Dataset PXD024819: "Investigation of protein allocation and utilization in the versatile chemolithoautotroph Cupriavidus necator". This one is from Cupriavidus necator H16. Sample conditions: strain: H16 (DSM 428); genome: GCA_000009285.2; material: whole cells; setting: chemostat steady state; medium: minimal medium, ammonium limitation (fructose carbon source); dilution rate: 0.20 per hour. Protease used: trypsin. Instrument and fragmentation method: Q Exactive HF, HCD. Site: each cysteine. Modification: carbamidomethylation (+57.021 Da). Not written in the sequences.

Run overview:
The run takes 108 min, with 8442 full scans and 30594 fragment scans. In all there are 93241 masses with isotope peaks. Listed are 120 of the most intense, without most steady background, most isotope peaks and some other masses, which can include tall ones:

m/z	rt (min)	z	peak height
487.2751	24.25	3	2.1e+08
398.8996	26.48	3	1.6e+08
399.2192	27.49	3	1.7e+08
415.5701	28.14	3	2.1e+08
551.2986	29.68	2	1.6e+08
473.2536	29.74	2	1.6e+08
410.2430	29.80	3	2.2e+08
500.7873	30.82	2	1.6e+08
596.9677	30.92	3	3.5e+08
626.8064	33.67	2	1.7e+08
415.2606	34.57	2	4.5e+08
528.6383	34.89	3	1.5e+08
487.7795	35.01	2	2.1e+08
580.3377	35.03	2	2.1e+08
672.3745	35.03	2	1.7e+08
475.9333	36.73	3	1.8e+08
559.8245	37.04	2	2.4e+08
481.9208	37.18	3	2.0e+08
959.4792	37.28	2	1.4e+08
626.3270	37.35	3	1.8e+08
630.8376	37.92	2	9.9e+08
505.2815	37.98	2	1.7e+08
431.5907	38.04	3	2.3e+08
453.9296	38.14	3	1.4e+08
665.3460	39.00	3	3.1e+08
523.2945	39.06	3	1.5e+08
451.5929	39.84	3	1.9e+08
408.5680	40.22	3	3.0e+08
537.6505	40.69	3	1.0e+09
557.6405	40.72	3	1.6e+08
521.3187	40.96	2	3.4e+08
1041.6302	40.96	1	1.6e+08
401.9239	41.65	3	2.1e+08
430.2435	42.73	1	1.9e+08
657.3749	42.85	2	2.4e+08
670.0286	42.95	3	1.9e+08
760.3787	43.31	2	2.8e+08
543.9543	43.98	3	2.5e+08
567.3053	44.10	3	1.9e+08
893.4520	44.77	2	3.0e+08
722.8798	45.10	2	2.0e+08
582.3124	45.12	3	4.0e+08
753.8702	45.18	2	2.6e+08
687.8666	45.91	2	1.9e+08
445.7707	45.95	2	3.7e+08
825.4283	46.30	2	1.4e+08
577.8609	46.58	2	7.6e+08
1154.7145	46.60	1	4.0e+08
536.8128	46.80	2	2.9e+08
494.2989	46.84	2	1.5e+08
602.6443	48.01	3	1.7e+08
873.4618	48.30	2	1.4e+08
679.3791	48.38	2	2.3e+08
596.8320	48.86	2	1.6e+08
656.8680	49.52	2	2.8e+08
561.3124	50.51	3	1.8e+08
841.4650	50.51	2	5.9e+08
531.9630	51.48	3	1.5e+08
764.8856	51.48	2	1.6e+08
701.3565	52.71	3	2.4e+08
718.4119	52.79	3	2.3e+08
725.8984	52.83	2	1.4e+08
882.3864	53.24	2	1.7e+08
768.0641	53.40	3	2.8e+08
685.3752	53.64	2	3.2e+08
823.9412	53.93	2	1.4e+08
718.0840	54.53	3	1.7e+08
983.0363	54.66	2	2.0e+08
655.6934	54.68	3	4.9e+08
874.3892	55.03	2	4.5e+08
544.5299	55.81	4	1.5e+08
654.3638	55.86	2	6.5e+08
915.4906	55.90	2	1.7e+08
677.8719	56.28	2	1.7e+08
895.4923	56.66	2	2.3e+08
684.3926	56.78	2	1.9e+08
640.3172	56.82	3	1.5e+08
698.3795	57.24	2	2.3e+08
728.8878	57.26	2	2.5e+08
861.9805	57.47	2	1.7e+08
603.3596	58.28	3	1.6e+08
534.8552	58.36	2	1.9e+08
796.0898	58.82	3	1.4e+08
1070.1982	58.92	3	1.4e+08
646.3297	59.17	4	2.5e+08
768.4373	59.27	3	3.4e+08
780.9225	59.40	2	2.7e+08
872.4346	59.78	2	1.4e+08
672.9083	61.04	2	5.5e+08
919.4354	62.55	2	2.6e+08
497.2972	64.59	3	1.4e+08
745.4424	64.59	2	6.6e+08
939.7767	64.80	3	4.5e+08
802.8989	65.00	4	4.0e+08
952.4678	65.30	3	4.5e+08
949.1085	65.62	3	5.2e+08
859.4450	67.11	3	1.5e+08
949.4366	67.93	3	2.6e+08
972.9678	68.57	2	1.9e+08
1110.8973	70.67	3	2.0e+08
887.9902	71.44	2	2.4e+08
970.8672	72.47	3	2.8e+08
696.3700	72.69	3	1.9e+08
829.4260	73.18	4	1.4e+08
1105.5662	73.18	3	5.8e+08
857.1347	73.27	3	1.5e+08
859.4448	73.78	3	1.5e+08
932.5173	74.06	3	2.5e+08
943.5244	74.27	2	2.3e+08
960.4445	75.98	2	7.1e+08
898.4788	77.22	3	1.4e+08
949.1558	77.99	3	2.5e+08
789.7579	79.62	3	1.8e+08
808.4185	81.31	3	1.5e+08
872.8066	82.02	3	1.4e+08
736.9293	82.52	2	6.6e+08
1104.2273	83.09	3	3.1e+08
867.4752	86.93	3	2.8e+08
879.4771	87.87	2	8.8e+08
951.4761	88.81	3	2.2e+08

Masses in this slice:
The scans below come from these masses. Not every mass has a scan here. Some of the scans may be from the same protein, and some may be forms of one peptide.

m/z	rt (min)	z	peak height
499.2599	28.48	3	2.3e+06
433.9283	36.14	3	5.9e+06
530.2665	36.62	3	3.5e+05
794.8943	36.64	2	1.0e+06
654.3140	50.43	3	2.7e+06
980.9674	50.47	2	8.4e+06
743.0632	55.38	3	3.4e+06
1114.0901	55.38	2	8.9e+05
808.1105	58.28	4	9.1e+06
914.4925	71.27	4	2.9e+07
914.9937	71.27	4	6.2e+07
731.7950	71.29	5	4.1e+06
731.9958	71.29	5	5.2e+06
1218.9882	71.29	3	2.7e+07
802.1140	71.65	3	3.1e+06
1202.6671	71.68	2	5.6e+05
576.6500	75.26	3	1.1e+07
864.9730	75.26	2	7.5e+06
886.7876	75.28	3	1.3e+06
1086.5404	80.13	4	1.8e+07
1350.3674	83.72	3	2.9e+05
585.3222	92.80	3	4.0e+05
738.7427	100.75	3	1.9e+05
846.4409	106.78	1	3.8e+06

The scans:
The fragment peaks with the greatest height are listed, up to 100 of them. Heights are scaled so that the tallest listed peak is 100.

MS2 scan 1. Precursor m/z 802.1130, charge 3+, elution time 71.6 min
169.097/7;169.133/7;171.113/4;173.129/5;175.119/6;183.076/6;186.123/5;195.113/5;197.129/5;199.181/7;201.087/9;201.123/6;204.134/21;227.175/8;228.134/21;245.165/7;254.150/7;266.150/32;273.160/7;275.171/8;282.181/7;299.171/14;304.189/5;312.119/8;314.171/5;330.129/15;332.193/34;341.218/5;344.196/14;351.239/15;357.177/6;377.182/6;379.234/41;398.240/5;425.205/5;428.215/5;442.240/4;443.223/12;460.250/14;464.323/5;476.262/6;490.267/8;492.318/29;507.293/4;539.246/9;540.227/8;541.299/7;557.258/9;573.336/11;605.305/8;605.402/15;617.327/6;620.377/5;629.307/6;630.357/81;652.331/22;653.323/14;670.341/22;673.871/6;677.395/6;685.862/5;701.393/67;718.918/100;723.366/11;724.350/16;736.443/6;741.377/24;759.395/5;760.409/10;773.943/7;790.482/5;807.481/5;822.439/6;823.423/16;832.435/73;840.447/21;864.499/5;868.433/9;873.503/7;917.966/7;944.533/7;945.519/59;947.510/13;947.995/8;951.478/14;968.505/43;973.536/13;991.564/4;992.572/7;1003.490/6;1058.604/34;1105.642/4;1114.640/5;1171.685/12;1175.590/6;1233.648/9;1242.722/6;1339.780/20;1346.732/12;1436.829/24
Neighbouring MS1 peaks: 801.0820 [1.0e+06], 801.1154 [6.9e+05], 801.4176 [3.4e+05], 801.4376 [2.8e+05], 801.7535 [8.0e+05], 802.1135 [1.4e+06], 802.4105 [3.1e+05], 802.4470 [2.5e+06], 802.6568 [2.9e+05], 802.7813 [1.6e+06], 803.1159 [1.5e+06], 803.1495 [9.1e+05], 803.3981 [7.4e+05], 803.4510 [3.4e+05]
Assignment: EAELNLAVQPPAIILMAGLQGAGK
How sure: 99%
Labelled peaks: 169.10 internal-PA | 171.11 internal-AV | 183.08 b2-H2O | 186.12 y2-H2O | 195.11 internal-PP | 199.18 internal-II-CO | 201.09 b2 | 204.13 y2 | 227.18 internal-II | 228.13 internal-LN | 266.15 internal-PPA | 275.17 y3 | 282.18 internal-PAI | 299.17 internal-NLA | 312.12 b3-H2O | 314.17 internal-AEL | 330.13 b3 | 332.19 y4 | 341.22 internal-LNL | 357.18 internal-ELN | 379.23 internal-PPAI | 398.24 internal-NLAV | 425.21 b4-H2O | 428.22 internal-AELN | 443.22 y5-NH3 | 460.25 y5 | 492.32 internal-PPAII | 539.25 b5-H2O | 540.23 b5-NH3 | 557.26 b5 | 573.34 y6 | 605.40 internal-PPAIIL | 630.36 y7 | 652.33 b6-H2O | 670.34 b6 | 701.39 y8 | 718.92 y15++ | 723.37 b7-H2O | 724.35 b7-NH3 | 741.38 b7 | 822.44 b8-H2O | 823.42 b8-NH3 | 832.44 y9 | 840.45 b8 | 945.52 y10 | 951.48 b9-NH3 | 968.51 b9 | 1058.60 y11 | 1171.69 y12 | 1233.65 b12 | 1242.72 y13 | 1339.78 y14 | 1346.73 b13 | 1436.83 y15

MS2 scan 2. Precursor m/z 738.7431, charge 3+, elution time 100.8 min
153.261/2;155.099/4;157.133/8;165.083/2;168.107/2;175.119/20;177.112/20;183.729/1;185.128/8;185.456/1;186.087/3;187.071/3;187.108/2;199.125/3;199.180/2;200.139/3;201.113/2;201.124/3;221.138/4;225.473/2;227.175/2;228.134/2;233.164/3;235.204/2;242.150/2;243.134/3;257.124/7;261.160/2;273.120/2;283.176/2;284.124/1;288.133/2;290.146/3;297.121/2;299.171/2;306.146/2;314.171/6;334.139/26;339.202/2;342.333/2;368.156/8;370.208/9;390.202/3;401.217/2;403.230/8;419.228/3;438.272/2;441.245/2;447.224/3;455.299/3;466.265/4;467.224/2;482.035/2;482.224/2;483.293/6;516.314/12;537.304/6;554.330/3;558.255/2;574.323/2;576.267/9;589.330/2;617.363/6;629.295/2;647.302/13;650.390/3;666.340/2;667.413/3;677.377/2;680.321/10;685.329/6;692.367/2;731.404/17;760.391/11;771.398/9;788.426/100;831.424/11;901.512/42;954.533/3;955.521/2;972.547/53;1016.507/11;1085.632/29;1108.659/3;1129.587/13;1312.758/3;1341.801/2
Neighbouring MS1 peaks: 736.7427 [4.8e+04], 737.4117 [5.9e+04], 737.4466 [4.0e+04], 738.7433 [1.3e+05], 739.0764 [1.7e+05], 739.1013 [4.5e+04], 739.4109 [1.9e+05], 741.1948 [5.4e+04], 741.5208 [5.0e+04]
Assignment: ADFLEAIAANILALGNTLIDR
How sure: 99%
Labelled peaks: 157.13 internal-AI-CO | 175.12 y1 | 185.13 internal-AI | 186.09 internal-AN | 187.07 b2 | 199.18 internal-IL-CO | 200.14 internal-NI-CO | 227.18 internal-IL | 228.13 internal-NI | 233.16 internal-FL-CO | 242.15 internal-ALG | 243.13 internal-LE | 257.12 internal-AAN | 261.16 internal-FL | 273.12 y2-NH3 | 290.15 y2 | 299.17 internal-ANI | 306.15 a3 | 314.17 internal-LEA | 334.14 b3 | 370.21 internal-IAAN | 390.20 internal-FLE | 403.23 y3 | 419.23 a4 | 447.22 b4 | 516.31 y4 | 558.26 b5-H2O | 576.27 b5 | 617.36 y5 | 629.30 b6-H2O | 647.30 b6 | 731.40 y6 | 760.39 b7 | 771.40 y7-NH3 | 788.43 y7 | 831.42 b8 | 901.51 y8 | 954.53 y9-H2O | 955.52 y9-NH3 | 972.55 y9 | 1016.51 b10 | 1085.63 y10 | 1129.59 b11 | 1312.76 y12

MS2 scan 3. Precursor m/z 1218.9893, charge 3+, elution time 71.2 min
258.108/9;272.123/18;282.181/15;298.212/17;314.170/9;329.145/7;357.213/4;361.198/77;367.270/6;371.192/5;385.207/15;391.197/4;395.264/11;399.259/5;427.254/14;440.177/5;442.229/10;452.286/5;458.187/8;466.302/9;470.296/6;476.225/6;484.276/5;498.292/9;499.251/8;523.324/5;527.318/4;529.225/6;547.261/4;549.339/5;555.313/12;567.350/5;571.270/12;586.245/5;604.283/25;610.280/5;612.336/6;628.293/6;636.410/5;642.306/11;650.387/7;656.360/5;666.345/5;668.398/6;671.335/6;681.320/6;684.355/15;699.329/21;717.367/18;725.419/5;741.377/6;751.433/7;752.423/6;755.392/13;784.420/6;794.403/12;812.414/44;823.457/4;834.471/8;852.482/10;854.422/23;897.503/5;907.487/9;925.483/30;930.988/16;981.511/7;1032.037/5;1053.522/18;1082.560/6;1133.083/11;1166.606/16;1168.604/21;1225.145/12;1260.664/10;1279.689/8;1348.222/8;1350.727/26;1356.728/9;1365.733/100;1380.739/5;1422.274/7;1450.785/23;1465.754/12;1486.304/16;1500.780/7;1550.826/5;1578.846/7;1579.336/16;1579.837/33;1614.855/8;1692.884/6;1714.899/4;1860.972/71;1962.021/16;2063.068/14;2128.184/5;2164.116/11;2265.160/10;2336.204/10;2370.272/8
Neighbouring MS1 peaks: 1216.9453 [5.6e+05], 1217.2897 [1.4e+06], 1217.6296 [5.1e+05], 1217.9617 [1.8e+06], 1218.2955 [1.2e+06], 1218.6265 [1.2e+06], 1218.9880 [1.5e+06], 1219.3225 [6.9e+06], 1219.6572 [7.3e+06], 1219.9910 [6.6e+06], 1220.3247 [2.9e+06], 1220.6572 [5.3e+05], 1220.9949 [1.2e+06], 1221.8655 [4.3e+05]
Assignment: LIAEAGEAGLPLAIATTTTPANLDALLQAHLGADWR
How sure: 99%
Labelled peaks: 258.11 internal-EAG | 272.12 internal-AEA | 282.18 internal-PLA | 298.21 b3 | 314.17 internal-IAE | 329.15 internal-AEAG | 357.21 internal-AIAT | 361.20 y2 | 371.19 internal-EAGL | 385.21 internal-IAEA | 395.26 internal-LPLA | 399.26 a4 | 427.25 b4 | 466.30 internal-PLAIA | 470.30 a5 | 476.23 y3 | 498.29 b5 | 527.32 a6 | 547.26 y4 | 555.31 b6 | 567.35 internal-PLAIAT | 604.28 y5 | 656.36 a7 | 666.35 b7-H2O | 684.36 b7 | 717.37 y6 | 755.39 b8 | 784.42 a9 | 794.40 b9-H2O | 812.41 b9 | 854.42 y7 | 907.49 b10-H2O | 930.99 y17++ | 981.51 y18++ | 1032.04 y19++ | 1053.52 y9 | 1082.56 y20++ | 1133.08 y21++ | 1166.61 y10 | 1168.60 y22++ | 1225.15 y23++ | 1260.66 y24++ | 1279.69 y11 | 1350.73 y12 | 1356.73 y26-H2O++ | 1365.73 y26++ | 1422.27 y27++ | 1450.79 y28++ | 1465.75 y13 | 1486.30 y29++ | 1550.83 y30++ | 1578.85 y14 | 1579.34 y31++ | 1579.84 y31++ iso1 | 1614.86 y32++ | 1692.88 y15 | 1714.90 y34++ | 1860.97 y17 | 1962.02 y18 | 2063.07 y19 | 2164.12 y20 | 2265.16 y21 | 2336.20 y22

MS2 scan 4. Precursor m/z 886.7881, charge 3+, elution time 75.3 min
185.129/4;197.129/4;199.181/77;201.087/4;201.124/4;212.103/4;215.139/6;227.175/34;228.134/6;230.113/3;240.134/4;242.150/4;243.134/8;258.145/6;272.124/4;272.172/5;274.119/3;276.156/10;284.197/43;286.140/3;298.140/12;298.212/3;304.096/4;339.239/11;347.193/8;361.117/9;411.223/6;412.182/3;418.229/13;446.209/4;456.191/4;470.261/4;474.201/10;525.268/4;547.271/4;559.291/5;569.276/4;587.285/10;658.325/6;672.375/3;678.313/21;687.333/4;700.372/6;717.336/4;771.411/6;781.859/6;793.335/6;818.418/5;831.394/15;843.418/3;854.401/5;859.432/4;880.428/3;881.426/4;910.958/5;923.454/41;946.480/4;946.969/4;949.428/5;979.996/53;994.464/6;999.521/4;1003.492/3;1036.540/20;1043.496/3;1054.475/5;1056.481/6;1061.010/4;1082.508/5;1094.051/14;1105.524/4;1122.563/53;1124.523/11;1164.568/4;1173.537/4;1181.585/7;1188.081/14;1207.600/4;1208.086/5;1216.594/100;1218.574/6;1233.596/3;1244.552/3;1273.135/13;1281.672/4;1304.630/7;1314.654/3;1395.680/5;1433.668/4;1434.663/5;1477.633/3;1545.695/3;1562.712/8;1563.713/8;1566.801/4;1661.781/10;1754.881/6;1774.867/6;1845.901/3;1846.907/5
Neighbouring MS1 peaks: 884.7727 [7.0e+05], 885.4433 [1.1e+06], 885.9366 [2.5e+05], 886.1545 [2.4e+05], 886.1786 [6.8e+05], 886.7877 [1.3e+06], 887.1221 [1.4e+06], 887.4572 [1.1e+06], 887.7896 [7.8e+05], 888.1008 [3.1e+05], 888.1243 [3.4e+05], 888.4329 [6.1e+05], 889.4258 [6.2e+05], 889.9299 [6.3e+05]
Assignment: ILGMGDILALVEEAQRGVDMEAAEK
How sure: 99%
Labelled peaks: 185.13 internal-LA | 199.18 a2 | 201.09 internal-EA | 227.18 b2 | 258.15 y2-H2O | 272.12 internal-GVD | 276.16 y2 | 284.20 b3 | 286.14 internal-GDI | 298.21 internal-ILA | 304.10 internal-MGD | 347.19 y3 | 361.12 internal-GMGD | 418.23 y4 | 547.27 y5 | 559.29 a6 | 569.28 b6-H2O | 587.29 b6 | 672.38 a7 | 678.31 y6 | 700.37 b7 | 717.34 y13++ | 781.86 y14++ | 793.34 y7 | 831.39 y15++ | 923.45 y17++ | 949.43 y9 | 980.00 y18++ | 1036.54 y19++ | 1094.05 y20++ | 1105.52 y10 | 1122.56 y21++ | 1188.08 y22++ | 1208.09 y23-NH3++ | 1216.59 y23++ | 1233.60 y11 | 1273.14 y24++ | 1304.63 y12 | 1433.67 y13 | 1434.66 y13 iso1 | 1545.70 y14-NH3 | 1562.71 y14 | 1563.71 y14 iso1 | 1661.78 y15 | 1774.87 y16 | 1845.90 y17 | 1846.91 y17 iso1

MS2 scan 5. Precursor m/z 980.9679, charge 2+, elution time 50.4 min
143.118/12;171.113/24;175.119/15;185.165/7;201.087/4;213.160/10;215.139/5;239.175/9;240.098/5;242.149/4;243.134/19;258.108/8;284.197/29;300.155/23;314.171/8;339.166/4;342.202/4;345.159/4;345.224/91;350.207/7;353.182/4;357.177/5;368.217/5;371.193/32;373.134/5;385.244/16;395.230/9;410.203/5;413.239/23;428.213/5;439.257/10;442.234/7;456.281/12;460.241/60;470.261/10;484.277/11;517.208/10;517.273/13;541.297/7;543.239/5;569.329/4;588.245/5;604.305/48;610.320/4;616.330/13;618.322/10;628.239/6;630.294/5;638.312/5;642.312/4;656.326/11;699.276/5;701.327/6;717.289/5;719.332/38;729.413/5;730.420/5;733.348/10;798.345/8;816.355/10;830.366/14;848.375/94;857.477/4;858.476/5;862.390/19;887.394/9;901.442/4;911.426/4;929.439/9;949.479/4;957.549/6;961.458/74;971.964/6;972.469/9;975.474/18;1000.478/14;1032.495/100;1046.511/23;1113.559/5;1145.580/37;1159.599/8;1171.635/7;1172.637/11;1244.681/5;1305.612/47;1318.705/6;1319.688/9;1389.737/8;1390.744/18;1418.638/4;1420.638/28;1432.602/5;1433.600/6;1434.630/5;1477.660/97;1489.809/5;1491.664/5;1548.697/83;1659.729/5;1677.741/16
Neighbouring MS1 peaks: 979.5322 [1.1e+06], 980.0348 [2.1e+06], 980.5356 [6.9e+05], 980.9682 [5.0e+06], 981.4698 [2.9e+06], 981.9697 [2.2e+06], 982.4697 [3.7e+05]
Assignment: LGLEAGDCLAIEDSGN[+0.9840]GLR
How sure: 98%
Labelled peaks: 143.12 a2 | 171.11 b2 | 175.12 y1 | 201.09 internal-EA | 215.14 internal-LE-CO | 240.10 internal-EAG-H2O | 243.13 internal-LE | 258.11 internal-EAG | 284.20 b3 | 300.16 internal-GLE | 314.17 internal-LEA | 345.16 internal-CLA | 345.22 y3 | 371.19 internal-GLEA | 373.13 internal-EAGD | 385.24 a4 | 395.23 b4-H2O | 413.24 b4 | 456.28 a5 | 484.28 b5 | 517.27 y5 | 541.30 b6 | 604.31 y6 | 638.31 b7-H2O | 656.33 b7 | 701.33 y7-H2O | 719.33 y7 | 798.35 b8-H2O | 816.36 b8 | 830.37 y8-H2O | 848.38 y8 | 887.39 y17-NH3++ | 901.44 a9 | 911.43 b9-H2O | 929.44 b9 | 961.46 y9 | 971.96 parent-H2O++ | 972.47 parent-H2O++ iso1 | 1000.48 b10 | 1032.50 y10 | 1113.56 b11 | 1145.58 y11 | 1305.61 y12 | 1420.64 y13 | 1477.66 y14 | 1548.70 y15 | 1659.73 y16-H2O | 1677.74 y16

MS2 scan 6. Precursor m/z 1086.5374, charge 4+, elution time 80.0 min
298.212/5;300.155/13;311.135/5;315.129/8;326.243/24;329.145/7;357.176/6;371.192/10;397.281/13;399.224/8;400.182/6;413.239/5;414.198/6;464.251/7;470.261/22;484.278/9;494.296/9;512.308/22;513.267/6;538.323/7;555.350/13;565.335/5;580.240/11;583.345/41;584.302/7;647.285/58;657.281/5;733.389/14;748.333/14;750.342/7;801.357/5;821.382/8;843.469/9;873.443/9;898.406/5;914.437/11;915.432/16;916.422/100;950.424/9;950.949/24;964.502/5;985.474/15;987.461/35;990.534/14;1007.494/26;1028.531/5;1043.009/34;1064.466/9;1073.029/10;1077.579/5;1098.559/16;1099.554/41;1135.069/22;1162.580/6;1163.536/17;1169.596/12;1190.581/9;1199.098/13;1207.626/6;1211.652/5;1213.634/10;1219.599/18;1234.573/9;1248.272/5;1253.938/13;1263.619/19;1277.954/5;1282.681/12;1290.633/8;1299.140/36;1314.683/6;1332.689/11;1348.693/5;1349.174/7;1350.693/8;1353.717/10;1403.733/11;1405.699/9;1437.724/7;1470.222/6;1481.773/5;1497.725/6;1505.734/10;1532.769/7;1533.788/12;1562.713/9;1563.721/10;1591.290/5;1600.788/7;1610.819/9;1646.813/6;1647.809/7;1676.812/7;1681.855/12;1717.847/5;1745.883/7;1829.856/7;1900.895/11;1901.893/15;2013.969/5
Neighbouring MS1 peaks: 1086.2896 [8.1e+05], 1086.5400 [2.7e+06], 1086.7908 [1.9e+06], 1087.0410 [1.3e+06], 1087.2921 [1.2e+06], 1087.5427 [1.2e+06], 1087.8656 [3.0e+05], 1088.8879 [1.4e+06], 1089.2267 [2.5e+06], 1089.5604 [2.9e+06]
Assignment: no reliable match

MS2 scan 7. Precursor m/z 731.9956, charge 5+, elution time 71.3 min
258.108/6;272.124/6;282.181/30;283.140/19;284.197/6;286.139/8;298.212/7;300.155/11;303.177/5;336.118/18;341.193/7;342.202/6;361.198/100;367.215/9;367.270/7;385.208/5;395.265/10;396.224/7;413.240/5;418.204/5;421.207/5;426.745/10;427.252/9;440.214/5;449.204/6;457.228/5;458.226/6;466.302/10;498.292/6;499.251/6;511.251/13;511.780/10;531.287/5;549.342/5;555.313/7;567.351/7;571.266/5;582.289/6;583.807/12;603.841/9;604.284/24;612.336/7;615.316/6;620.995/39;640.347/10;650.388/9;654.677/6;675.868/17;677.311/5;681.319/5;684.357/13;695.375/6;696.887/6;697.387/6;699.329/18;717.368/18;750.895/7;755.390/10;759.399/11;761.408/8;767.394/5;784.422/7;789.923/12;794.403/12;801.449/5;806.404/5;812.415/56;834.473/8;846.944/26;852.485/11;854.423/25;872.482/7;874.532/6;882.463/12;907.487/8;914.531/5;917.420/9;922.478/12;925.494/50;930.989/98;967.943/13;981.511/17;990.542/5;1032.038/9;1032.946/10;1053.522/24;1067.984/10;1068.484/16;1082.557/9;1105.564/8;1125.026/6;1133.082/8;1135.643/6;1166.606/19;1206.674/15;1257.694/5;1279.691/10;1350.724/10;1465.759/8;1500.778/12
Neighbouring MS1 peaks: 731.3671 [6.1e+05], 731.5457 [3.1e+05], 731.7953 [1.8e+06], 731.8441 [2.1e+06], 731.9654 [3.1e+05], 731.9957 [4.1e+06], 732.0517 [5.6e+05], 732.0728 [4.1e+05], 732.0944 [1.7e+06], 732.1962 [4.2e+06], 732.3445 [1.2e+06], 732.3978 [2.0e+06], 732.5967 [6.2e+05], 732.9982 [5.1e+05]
Assignment: LIAEAGEAGLPLAIATTTTPANLDALLQAHLGADWR as its M+1 isotope
How sure: 99%
Labelled peaks: 258.11 internal-EAG | 272.12 internal-AEA | 282.18 internal-PLA | 283.14 internal-PAN | 298.21 b3 | 300.16 internal-TTP | 361.20 y2 | 385.21 internal-IAEA | 395.27 internal-LPLA | 396.22 internal-PANL | 413.24 internal-LDAL | 427.25 b4 | 466.30 internal-PLAIA | 498.29 b5 | 511.25 internal-PANLD | 555.31 b6 | 567.35 internal-PLAIAT | 582.29 internal-PANLDA | 583.81 y10++ | 604.28 y5 | 621.00 y17+++ | 640.35 y11++ | 654.68 y18+++ | 675.87 y12++ | 684.36 b7 | 717.37 y6 | 755.39 b8 | 784.42 a9 | 789.92 y14++ | 794.40 b9-H2O | 812.42 b9 | 846.94 y15++ | 854.42 y7 | 882.46 y16++ | 907.49 b10-H2O | 922.48 y17-NH3++ | 925.49 b10 | 930.99 y17++ | 981.51 y18++ | 1032.04 y19++ | 1053.52 y9 | 1082.56 y20++ | 1133.08 y21++ | 1135.64 b12 | 1166.61 y10 | 1206.67 b13 | 1279.69 y11 | 1350.72 y12 | 1465.76 y13

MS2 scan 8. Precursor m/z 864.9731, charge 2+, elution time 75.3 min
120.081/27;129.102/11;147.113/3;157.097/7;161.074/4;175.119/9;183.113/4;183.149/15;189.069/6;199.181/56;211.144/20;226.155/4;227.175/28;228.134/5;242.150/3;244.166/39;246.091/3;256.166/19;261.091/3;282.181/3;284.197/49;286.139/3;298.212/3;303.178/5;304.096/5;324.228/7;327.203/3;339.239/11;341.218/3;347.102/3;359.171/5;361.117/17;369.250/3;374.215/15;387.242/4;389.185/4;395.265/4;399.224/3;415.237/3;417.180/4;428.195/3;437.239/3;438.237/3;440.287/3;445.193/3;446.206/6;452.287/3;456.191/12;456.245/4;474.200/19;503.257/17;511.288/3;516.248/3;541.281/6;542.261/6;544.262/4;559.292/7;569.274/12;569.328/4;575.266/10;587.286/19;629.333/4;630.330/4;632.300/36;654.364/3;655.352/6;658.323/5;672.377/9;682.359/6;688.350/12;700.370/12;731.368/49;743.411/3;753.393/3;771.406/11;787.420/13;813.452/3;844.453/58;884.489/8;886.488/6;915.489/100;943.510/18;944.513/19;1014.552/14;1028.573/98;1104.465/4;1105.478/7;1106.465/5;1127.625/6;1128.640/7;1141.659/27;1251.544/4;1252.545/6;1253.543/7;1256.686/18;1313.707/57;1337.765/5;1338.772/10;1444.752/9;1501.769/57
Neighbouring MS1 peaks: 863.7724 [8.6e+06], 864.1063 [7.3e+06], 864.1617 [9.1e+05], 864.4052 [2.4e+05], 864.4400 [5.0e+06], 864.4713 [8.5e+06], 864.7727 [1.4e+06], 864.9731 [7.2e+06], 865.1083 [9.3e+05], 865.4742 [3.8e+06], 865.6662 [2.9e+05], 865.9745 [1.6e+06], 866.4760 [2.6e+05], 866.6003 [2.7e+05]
Assignment: ILGMGDILALVEEAQR as its M+1 isotope
How sure: 99%
Labelled peaks: 161.07 internal-GM-CO | 175.12 y1 | 189.07 internal-GM | 199.18 a2 | 227.18 b2 | 246.09 internal-GMG | 284.20 b3 | 286.14 internal-GDI | 298.21 internal-ILA | 303.18 y2 | 304.10 internal-MGD | 361.12 internal-GMGD | 374.22 y3 | 387.24 a4 | 399.22 internal-GDIL | 415.24 b4 | 417.18 internal-MGDI | 503.26 y4 | 559.29 a6 | 569.27 b6-H2O | 587.29 b6 | 632.30 y5 | 672.38 a7 | 682.36 b7-H2O | 700.37 b7 | 731.37 y6 | 813.45 b8 | 844.45 y7 | 884.49 b9 | 915.49 y8 | 1028.57 y9 | 1141.66 y10 | 1256.69 y11 | 1313.71 y12 | 1444.75 y13 | 1501.77 y14

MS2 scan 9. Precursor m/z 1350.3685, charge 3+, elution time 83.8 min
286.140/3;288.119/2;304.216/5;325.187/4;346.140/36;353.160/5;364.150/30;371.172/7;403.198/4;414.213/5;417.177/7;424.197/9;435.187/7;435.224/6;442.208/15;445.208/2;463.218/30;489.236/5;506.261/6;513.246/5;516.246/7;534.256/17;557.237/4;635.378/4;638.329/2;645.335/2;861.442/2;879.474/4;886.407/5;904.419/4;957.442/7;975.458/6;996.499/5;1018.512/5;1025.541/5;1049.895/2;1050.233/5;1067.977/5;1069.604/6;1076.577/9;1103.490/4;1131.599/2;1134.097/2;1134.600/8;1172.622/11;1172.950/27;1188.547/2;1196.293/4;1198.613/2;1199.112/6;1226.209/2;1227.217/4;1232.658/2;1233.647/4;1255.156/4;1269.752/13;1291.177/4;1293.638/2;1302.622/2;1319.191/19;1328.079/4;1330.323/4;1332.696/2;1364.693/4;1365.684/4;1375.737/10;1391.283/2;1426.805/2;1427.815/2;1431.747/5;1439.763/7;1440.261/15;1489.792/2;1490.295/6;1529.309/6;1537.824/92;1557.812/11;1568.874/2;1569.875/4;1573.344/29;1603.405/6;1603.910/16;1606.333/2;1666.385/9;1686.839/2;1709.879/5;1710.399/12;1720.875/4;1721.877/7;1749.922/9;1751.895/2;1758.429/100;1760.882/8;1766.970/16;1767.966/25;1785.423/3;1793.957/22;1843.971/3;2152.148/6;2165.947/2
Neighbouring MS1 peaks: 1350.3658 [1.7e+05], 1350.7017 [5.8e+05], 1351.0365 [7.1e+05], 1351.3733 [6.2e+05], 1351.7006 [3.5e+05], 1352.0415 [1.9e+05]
Assignment: DTFVAPSWAPVQLGALEDAVLFSYSDRPVLSAMNLLR
How sure: 90%
Labelled peaks: 286.14 internal-DAV | 325.19 internal-PVQ | 346.14 b3-H2O | 353.16 internal-PSW-H2O | 364.15 b3 | 371.17 internal-PSW | 403.20 internal-LSAM | 435.22 a4 | 442.21 internal-APSW | 445.21 b4-H2O | 463.22 b4 | 506.26 a5 | 516.25 b5-H2O | 534.26 b5 | 635.38 y11++ | 638.33 internal-PSWAPV | 861.44 y15++ | 886.41 b8-H2O | 904.42 b8 | 957.44 b9-H2O | 975.46 b9 | 1076.58 y19++ | 1134.10 y20++ | 1198.61 y21++ | 1255.16 y22++ | 1269.75 y11 | 1319.19 y24++ | 1375.74 y25++ | 1439.76 y26++ | 1440.26 y26++ iso1 | 1529.31 y28-NH3++ | 1537.82 y28++ | 1573.34 y29++ | 1666.39 y30++ | 1709.88 y31++ | 1721.88 y15 | 1749.92 y32-NH3++ | 1758.43 y32++ | 1785.42 y33-NH3++ | 1793.96 y33++ | 2152.15 y19

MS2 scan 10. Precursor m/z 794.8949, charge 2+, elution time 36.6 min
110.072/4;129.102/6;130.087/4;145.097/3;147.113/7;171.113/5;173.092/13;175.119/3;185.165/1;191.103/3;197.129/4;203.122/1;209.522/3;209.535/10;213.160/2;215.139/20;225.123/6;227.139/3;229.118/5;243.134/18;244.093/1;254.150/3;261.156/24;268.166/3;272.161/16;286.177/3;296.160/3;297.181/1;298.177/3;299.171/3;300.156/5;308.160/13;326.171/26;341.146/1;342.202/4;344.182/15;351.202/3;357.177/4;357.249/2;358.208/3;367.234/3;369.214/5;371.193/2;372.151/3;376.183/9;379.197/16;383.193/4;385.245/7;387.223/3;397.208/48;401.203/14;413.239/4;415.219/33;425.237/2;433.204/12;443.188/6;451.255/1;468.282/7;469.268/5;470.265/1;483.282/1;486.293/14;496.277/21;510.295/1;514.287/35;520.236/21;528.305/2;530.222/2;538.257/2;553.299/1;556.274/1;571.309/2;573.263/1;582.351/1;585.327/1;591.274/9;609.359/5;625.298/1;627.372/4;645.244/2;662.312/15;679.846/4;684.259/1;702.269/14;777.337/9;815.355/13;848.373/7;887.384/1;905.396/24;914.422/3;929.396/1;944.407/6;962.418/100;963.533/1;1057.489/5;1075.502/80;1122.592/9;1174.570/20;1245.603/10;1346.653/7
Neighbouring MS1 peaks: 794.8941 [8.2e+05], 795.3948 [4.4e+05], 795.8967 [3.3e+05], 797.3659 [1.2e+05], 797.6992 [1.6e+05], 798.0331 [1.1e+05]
Assignment: ELTAVIGGADAASGN[+0.9840]NK
How sure: 90%
Lower-ranked matches: ELTAVIGGADAASGNN[+0.9840]K (5%)
Labelled peaks for the first candidate: 129.10 y1-H2O | 130.09 y1-NH3 | 145.10 internal-TA-CO | 147.11 y1 | 171.11 internal-AV | 173.09 internal-TA | 185.17 internal-VI-CO | 213.16 internal-VI | 215.14 a2 | 225.12 b2-H2O | 243.13 b2 | 244.09 internal-GAD | 254.15 internal-TAV-H2O | 261.16 y2 | 268.17 internal-LTA-H2O | 272.16 internal-TAV | 286.18 internal-LTA | 299.17 internal-IGGA | 326.17 b3-H2O | 344.18 b3 | 376.18 y3 | 385.25 internal-LTAV | 387.22 a4 | 397.21 b4-H2O | 415.22 b4 | 433.20 y4 | 486.29 a5 | 496.28 b5-H2O | 514.29 b5 | 520.24 y5 | 538.26 y12++ | 573.26 y6-H2O | 591.27 y6 | 609.36 b6-H2O | 627.37 b6 | 662.31 y7 | 777.34 y8 | 848.37 y9 | 887.38 y10-H2O | 905.40 y10 | 944.41 y11-H2O | 962.42 y11 | 1057.49 y12-H2O | 1075.50 y12 | 1174.57 y13 | 1245.60 y14 | 1346.65 y15

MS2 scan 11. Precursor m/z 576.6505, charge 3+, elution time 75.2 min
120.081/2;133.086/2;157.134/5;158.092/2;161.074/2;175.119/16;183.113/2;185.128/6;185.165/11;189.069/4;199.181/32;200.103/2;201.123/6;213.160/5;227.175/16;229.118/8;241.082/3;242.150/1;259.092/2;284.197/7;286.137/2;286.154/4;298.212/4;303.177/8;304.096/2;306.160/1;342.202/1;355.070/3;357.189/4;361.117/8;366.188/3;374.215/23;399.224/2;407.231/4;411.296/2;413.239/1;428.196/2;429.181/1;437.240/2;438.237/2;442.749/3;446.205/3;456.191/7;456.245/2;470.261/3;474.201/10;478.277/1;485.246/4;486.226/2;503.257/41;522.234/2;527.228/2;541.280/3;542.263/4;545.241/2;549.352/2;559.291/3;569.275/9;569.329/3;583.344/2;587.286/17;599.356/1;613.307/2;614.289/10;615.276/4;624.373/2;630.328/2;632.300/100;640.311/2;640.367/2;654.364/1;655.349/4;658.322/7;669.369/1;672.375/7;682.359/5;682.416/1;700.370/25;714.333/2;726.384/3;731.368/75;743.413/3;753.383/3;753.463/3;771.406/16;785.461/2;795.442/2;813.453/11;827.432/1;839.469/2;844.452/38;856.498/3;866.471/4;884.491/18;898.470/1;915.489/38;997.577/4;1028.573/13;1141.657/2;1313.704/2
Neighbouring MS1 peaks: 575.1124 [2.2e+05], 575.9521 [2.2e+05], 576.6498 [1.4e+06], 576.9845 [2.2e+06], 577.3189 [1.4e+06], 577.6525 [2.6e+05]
Against scan 4, the neutral mass is about 930.41 Da lighter. The peaks in common include that scan's b2, b3, b6 and b7. Shifted by that mass: scan 4's y11 to 303.18 (y2 here), y12 to 374.22 (y3 here), y13 to 503.26 (y4 here), y14 to 632.30 (y5 here), y15 to 731.37 (y6 here).
Assignment: ILGMGDILALVEEAQR
How sure: 99%
Labelled peaks: 157.13 internal-LA-CO | 158.09 y1-NH3 | 161.07 internal-GM-CO | 175.12 y1 | 185.13 internal-LA | 185.17 internal-LV-CO | 189.07 internal-GM | 199.18 a2 | 200.10 internal-AQ | 201.12 internal-DI-CO | 213.16 internal-LV | 227.18 b2 | 229.12 internal-DI | 241.08 internal-EE-H2O | 259.09 internal-EE | 284.20 b3 | 286.14 internal-GDI | 286.15 y2-NH3 | 298.21 internal-ILA | 303.18 y2 | 304.10 internal-MGD | 342.20 internal-DIL | 357.19 y3-NH3 | 361.12 internal-GMGD | 366.19 y6++ | 374.22 y3 | 399.22 internal-GDIL | 411.30 internal-ILAL | 413.24 internal-DILA | 485.25 y4-H2O | 486.23 y4-NH3 | 503.26 y4 | 559.29 a6 | 569.28 b6-H2O | 587.29 b6 | 614.29 y5-H2O | 615.28 y5-NH3 | 632.30 y5 | 672.38 a7 | 682.36 b7-H2O | 700.37 b7 | 731.37 y6 | 785.46 a8 | 795.44 b8-H2O | 813.45 b8 | 827.43 y7-NH3 | 844.45 y7 | 856.50 a9 | 884.49 b9 | 898.47 y8-NH3 | 915.49 y8 | 997.58 b10 | 1028.57 y9 | 1141.66 y10 | 1313.70 y12

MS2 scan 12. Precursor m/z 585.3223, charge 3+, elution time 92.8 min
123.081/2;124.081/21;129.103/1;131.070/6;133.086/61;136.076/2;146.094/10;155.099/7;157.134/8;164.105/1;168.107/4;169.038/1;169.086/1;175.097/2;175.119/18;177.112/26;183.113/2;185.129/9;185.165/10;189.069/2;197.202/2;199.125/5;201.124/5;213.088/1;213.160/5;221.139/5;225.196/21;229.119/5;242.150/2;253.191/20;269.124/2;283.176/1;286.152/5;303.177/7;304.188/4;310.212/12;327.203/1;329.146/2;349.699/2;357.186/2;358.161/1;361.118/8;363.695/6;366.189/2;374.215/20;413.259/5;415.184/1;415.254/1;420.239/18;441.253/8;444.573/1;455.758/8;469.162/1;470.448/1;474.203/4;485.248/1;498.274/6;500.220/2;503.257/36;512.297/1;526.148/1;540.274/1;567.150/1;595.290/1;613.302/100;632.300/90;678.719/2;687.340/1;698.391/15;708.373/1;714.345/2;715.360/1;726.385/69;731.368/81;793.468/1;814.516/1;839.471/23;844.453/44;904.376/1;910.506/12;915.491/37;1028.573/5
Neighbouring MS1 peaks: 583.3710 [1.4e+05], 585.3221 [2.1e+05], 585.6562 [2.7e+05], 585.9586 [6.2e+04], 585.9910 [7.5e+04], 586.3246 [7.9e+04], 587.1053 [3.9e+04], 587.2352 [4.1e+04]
Relative to scan 11, the neutral mass is about 26.02 Da heavier. Shared peaks include that scan's y3, y4, y5, y6, y6++, y7, y8 and y9. Shifted by that mass: that scan's b2 to 253.19, b3 to 310.21, b6 to 613.30, b7 to 726.39, b8 to 839.47.
Assignment: [+26.0157]-ILGMGDILALVEEAQR
How sure: 80%
Labelled peaks: 157.13 internal-LA-CO | 175.12 y1 | 185.13 internal-LA | 185.17 internal-LV-CO | 189.07 internal-GM | 201.12 internal-DI-CO | 213.16 internal-LV | 225.20 a2 | 229.12 internal-DI | 253.19 b2 | 286.15 y2-NH3 | 303.18 y2 | 310.21 b3 | 329.15 internal-EAQ | 357.19 y3-NH3 | 358.16 internal-VEE | 361.12 internal-GMGD | 366.19 y6++ | 374.22 y3 | 413.26 a4 | 441.25 b4 | 485.25 y4-H2O | 498.27 b5 | 503.26 y4 | 595.29 b6-H2O | 613.30 b6 | 632.30 y5 | 698.39 a7 | 708.37 b7-H2O | 714.35 y6-NH3 | 726.39 b7 | 731.37 y6 | 839.47 b8 | 844.45 y7 | 910.51 b9 | 915.49 y8 | 1028.57 y9

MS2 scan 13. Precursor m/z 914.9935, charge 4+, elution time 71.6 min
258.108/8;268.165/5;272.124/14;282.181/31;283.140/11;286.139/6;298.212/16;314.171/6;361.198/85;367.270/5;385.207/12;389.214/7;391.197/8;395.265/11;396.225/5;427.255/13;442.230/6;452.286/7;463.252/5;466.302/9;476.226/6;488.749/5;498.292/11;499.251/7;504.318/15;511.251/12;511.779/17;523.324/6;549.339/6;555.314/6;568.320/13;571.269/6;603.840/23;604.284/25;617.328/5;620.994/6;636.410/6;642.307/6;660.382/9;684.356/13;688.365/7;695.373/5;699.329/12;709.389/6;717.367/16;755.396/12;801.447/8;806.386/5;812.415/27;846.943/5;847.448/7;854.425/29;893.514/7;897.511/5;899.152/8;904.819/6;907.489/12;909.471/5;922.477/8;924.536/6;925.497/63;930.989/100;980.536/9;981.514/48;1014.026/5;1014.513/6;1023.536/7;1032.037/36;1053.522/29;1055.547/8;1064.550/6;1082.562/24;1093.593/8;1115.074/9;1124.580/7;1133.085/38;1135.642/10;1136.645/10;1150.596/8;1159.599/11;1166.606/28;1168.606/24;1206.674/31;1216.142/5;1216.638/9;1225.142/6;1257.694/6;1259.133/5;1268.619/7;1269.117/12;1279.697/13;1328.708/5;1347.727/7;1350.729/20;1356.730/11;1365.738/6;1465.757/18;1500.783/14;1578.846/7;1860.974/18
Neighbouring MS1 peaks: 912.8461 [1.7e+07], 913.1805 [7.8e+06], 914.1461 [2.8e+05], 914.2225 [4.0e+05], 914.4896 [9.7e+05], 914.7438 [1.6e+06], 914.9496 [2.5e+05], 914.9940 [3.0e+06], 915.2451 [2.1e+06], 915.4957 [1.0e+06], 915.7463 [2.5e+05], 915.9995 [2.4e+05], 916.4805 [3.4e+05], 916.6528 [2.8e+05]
Assignment: LIAEAGEAGLPLAIATTTTPANLDALLQAHLGADWR as its M+2 isotope
How sure: 99%
Labelled peaks: 258.11 internal-EAG | 268.17 internal-GLP | 272.12 internal-AEA | 282.18 internal-PLA | 283.14 internal-PAN | 298.21 b3 | 314.17 internal-IAE | 361.20 y2 | 385.21 internal-IAEA | 395.27 internal-LPLA | 396.23 internal-PANL | 427.26 b4 | 466.30 internal-PLAIA | 476.23 y3 | 498.29 b5 | 511.25 internal-PANLD | 555.31 b6 | 604.28 y5 | 620.99 y17+++ | 684.36 b7 | 688.37 y19+++ | 717.37 y6 | 755.40 b8 | 812.42 b9 | 846.94 y15++ | 847.45 y15++ iso1 | 854.43 y7 | 897.51 a10 | 907.49 b10-H2O | 922.48 y17-NH3++ | 925.50 b10 | 930.99 y17++ | 981.51 y18++ | 1032.04 y19++ | 1053.52 y9 | 1082.56 y20++ | 1124.58 y21-NH3++ | 1133.09 y21++ | 1135.64 b12 | 1136.65 b12 iso1 | 1159.60 y22-H2O++ | 1166.61 y10 | 1168.61 y22++ | 1206.67 b13 | 1216.14 y23-H2O++ | 1216.64 y23-NH3++ | 1225.14 y23++ | 1279.70 y11 | 1350.73 y12 | 1356.73 y26-H2O++ | 1365.74 y26++ | 1465.76 y13 | 1578.85 y14 | 1860.97 y17

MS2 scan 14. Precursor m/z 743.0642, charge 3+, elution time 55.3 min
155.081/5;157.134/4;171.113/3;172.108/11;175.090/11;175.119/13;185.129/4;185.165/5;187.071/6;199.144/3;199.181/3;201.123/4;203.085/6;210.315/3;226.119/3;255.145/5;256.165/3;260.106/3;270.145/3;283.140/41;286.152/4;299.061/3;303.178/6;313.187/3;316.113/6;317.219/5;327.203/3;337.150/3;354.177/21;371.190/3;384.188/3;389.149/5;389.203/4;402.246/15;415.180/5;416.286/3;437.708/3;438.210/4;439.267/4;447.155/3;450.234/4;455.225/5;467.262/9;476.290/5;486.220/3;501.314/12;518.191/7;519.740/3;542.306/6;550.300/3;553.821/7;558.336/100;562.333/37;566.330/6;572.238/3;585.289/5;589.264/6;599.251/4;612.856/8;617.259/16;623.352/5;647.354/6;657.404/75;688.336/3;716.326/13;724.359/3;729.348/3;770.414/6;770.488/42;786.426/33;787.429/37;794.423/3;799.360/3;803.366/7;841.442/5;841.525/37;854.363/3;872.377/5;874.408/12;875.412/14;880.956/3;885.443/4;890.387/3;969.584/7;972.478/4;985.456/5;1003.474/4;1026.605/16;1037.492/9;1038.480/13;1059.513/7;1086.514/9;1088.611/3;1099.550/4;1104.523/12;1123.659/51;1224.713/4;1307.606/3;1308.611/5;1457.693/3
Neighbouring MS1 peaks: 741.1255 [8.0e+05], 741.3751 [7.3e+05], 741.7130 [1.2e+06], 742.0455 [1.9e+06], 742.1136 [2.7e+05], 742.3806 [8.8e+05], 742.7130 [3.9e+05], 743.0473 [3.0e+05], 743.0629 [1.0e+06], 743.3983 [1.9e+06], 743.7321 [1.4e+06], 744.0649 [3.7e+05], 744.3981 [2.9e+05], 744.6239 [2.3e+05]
Assignment: AMGEEVVSSLTPGQALVGVVQR
How sure: 99%
Labelled peaks: 155.08 internal-PG | 157.13 internal-AL-CO | 175.09 a2 | 175.12 y1 | 185.13 internal-AL | 187.07 internal-GE | 199.14 internal-VV | 201.12 internal-SL | 203.09 b2 | 256.17 internal-VGV | 260.11 b3 | 283.14 internal-PGQ | 286.15 y2-NH3 | 303.18 y2 | 313.19 internal-QAL | 316.11 internal-GEE | 327.20 internal-VVQ | 354.18 internal-PGQA | 384.19 internal-TPGQ | 389.15 b4 | 389.20 internal-SSLT | 402.25 y3 | 415.18 internal-GEEV | 447.16 internal-MGEE | 467.26 internal-PGQAL | 501.31 y4 | 518.19 b5 | 553.82 y11-NH3++ | 558.34 y5 | 562.33 y11++ | 566.33 internal-PGQALV | 589.26 a6 | 599.25 b6-H2O | 612.86 y12++ | 617.26 b6 | 657.40 y6 | 688.34 a7 | 716.33 b7 | 770.49 y7 | 803.37 b8 | 841.53 y8 | 872.38 b9-H2O | 890.39 b9 | 969.58 y9 | 1003.47 b10 | 1026.61 y10 | 1086.51 b11-H2O | 1104.52 b11 | 1123.66 y11 | 1224.71 y12 | 1457.69 b15

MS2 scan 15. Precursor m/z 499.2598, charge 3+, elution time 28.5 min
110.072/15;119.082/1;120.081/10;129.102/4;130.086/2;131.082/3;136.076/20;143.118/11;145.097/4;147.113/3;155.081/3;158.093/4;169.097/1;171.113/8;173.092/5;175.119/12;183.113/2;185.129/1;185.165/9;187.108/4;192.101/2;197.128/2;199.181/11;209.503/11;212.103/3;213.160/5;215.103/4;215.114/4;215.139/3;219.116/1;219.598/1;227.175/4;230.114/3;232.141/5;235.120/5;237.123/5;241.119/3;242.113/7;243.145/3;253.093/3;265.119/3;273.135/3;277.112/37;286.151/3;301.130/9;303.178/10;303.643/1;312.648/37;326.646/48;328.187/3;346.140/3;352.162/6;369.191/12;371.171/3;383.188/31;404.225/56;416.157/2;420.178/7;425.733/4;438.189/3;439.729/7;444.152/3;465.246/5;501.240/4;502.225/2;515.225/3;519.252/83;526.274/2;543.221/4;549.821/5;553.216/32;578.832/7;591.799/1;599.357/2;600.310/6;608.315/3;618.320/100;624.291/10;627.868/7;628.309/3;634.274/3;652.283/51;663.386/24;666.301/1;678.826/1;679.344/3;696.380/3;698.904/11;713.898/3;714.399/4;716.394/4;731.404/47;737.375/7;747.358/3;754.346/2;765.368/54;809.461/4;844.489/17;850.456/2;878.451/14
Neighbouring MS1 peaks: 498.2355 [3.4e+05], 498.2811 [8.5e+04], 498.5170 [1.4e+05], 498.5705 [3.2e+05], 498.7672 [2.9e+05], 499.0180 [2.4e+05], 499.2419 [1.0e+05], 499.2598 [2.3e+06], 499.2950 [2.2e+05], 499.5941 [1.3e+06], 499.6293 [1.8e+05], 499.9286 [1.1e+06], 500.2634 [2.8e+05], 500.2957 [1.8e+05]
Assignment: HYHDVLIVDTAGR
How sure: 99%
Labelled peaks: 110.07 imm(H) | 136.08 imm(Y) | 145.10 internal-TA-CO | 155.08 internal-TA-H2O | 158.09 y1-NH3 | 173.09 internal-TA | 175.12 y1 | 185.17 internal-VL-CO | 187.11 internal-DV-CO | 199.18 internal-LI-CO | 212.10 internal-TAG-H2O | 213.16 internal-VL | 215.10 internal-DV | 215.11 y2-NH3 | 219.60 b3++ | 227.18 internal-LI | 230.11 internal-TAG | 232.14 y2 | 253.09 internal-HD | 273.14 a2 | 277.11 b4++ | 286.15 y3-NH3 | 301.13 b2 | 303.18 y3 | 326.65 b5++ | 328.19 internal-DVL | 352.16 internal-HDV | 383.19 b6++ | 404.23 y4 | 416.16 internal-YHD | 420.18 b3-H2O | 438.19 b3 | 439.73 b7++ | 465.25 internal-HDVL | 501.24 y5-H2O | 502.23 y5-NH3 | 515.23 internal-YHDV | 519.25 y5 | 553.22 b4 | 600.31 y6-H2O | 618.32 y6 | 624.29 a5 | 634.27 b5-H2O | 652.28 b5 | 731.40 y7 | 737.38 a6 | 747.36 b6-H2O | 765.37 b6 | 844.49 y8 | 850.46 a7 | 878.45 b7

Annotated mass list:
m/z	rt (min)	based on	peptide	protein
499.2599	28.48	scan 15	HYHDVLIVDTAGR	ffh
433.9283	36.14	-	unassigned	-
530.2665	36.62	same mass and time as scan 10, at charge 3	ELTAVIGGADAASGN[+0.9840]NK (site uncertain)	ffh
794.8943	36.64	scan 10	ELTAVIGGADAASGN[+0.9840]NK (site uncertain)	ffh
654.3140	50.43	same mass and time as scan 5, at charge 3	LGLEAGDCLAIEDSGN[+0.9840]GLR	cbbYP
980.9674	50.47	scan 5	LGLEAGDCLAIEDSGN[+0.9840]GLR	cbbYP
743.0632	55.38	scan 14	AMGEEVVSSLTPGQALVGVVQR	ffh
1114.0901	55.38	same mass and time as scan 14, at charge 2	AMGEEVVSSLTPGQALVGVVQR	ffh
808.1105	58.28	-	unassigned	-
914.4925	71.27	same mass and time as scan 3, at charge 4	LIAEAGEAGLPLAIATTTTPANLDALLQAHLGADWR	cbbYP
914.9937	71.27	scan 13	LIAEAGEAGLPLAIATTTTPANLDALLQAHLGADWR as its M+2 isotope	cbbYP
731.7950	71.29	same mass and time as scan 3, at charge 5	LIAEAGEAGLPLAIATTTTPANLDALLQAHLGADWR	cbbYP
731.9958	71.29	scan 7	LIAEAGEAGLPLAIATTTTPANLDALLQAHLGADWR as its M+1 isotope	cbbYP
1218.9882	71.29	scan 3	LIAEAGEAGLPLAIATTTTPANLDALLQAHLGADWR	cbbYP
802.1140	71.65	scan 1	EAELNLAVQPPAIILMAGLQGAGK	ffh
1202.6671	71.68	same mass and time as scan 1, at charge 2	EAELNLAVQPPAIILMAGLQGAGK	ffh
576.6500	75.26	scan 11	ILGMGDILALVEEAQR	ffh
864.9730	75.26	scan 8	ILGMGDILALVEEAQR as its M+1 isotope	ffh
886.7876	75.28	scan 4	ILGMGDILALVEEAQRGVDMEAAEK	ffh
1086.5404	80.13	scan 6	unassigned	-
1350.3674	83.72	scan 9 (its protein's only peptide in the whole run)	DTFVAPSWAPVQLGALEDAVLFSYSDRPVLSAMNLLR	gtdA (rests on one peptide)
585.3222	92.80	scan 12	[+26.0157]-ILGMGDILALVEEAQR (uncertain)	ffh, if the peptide is right
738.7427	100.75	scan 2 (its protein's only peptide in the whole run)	ADFLEAIAANILALGNTLIDR	2,5-dioxovalerate dehydrogenase (Q0K4R1) (rests on one peptide)
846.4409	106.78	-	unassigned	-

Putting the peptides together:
- Scans 1, 4, 8, 10, 11, 14 and 15: 6 peptides of Signal recognition particle protein (ffh, Q0K6Q5). These scans cover residues 59-121, 190-202 and 302-326 of its 464 residues. Scan 12 may belong here too.
- Scans 3, 5, 7 and 13: 2 peptides of Protein CbbY, plasmid (cbbYP, Q04541). These scans cover residues 104-139 and 168-186 of its 254 residues.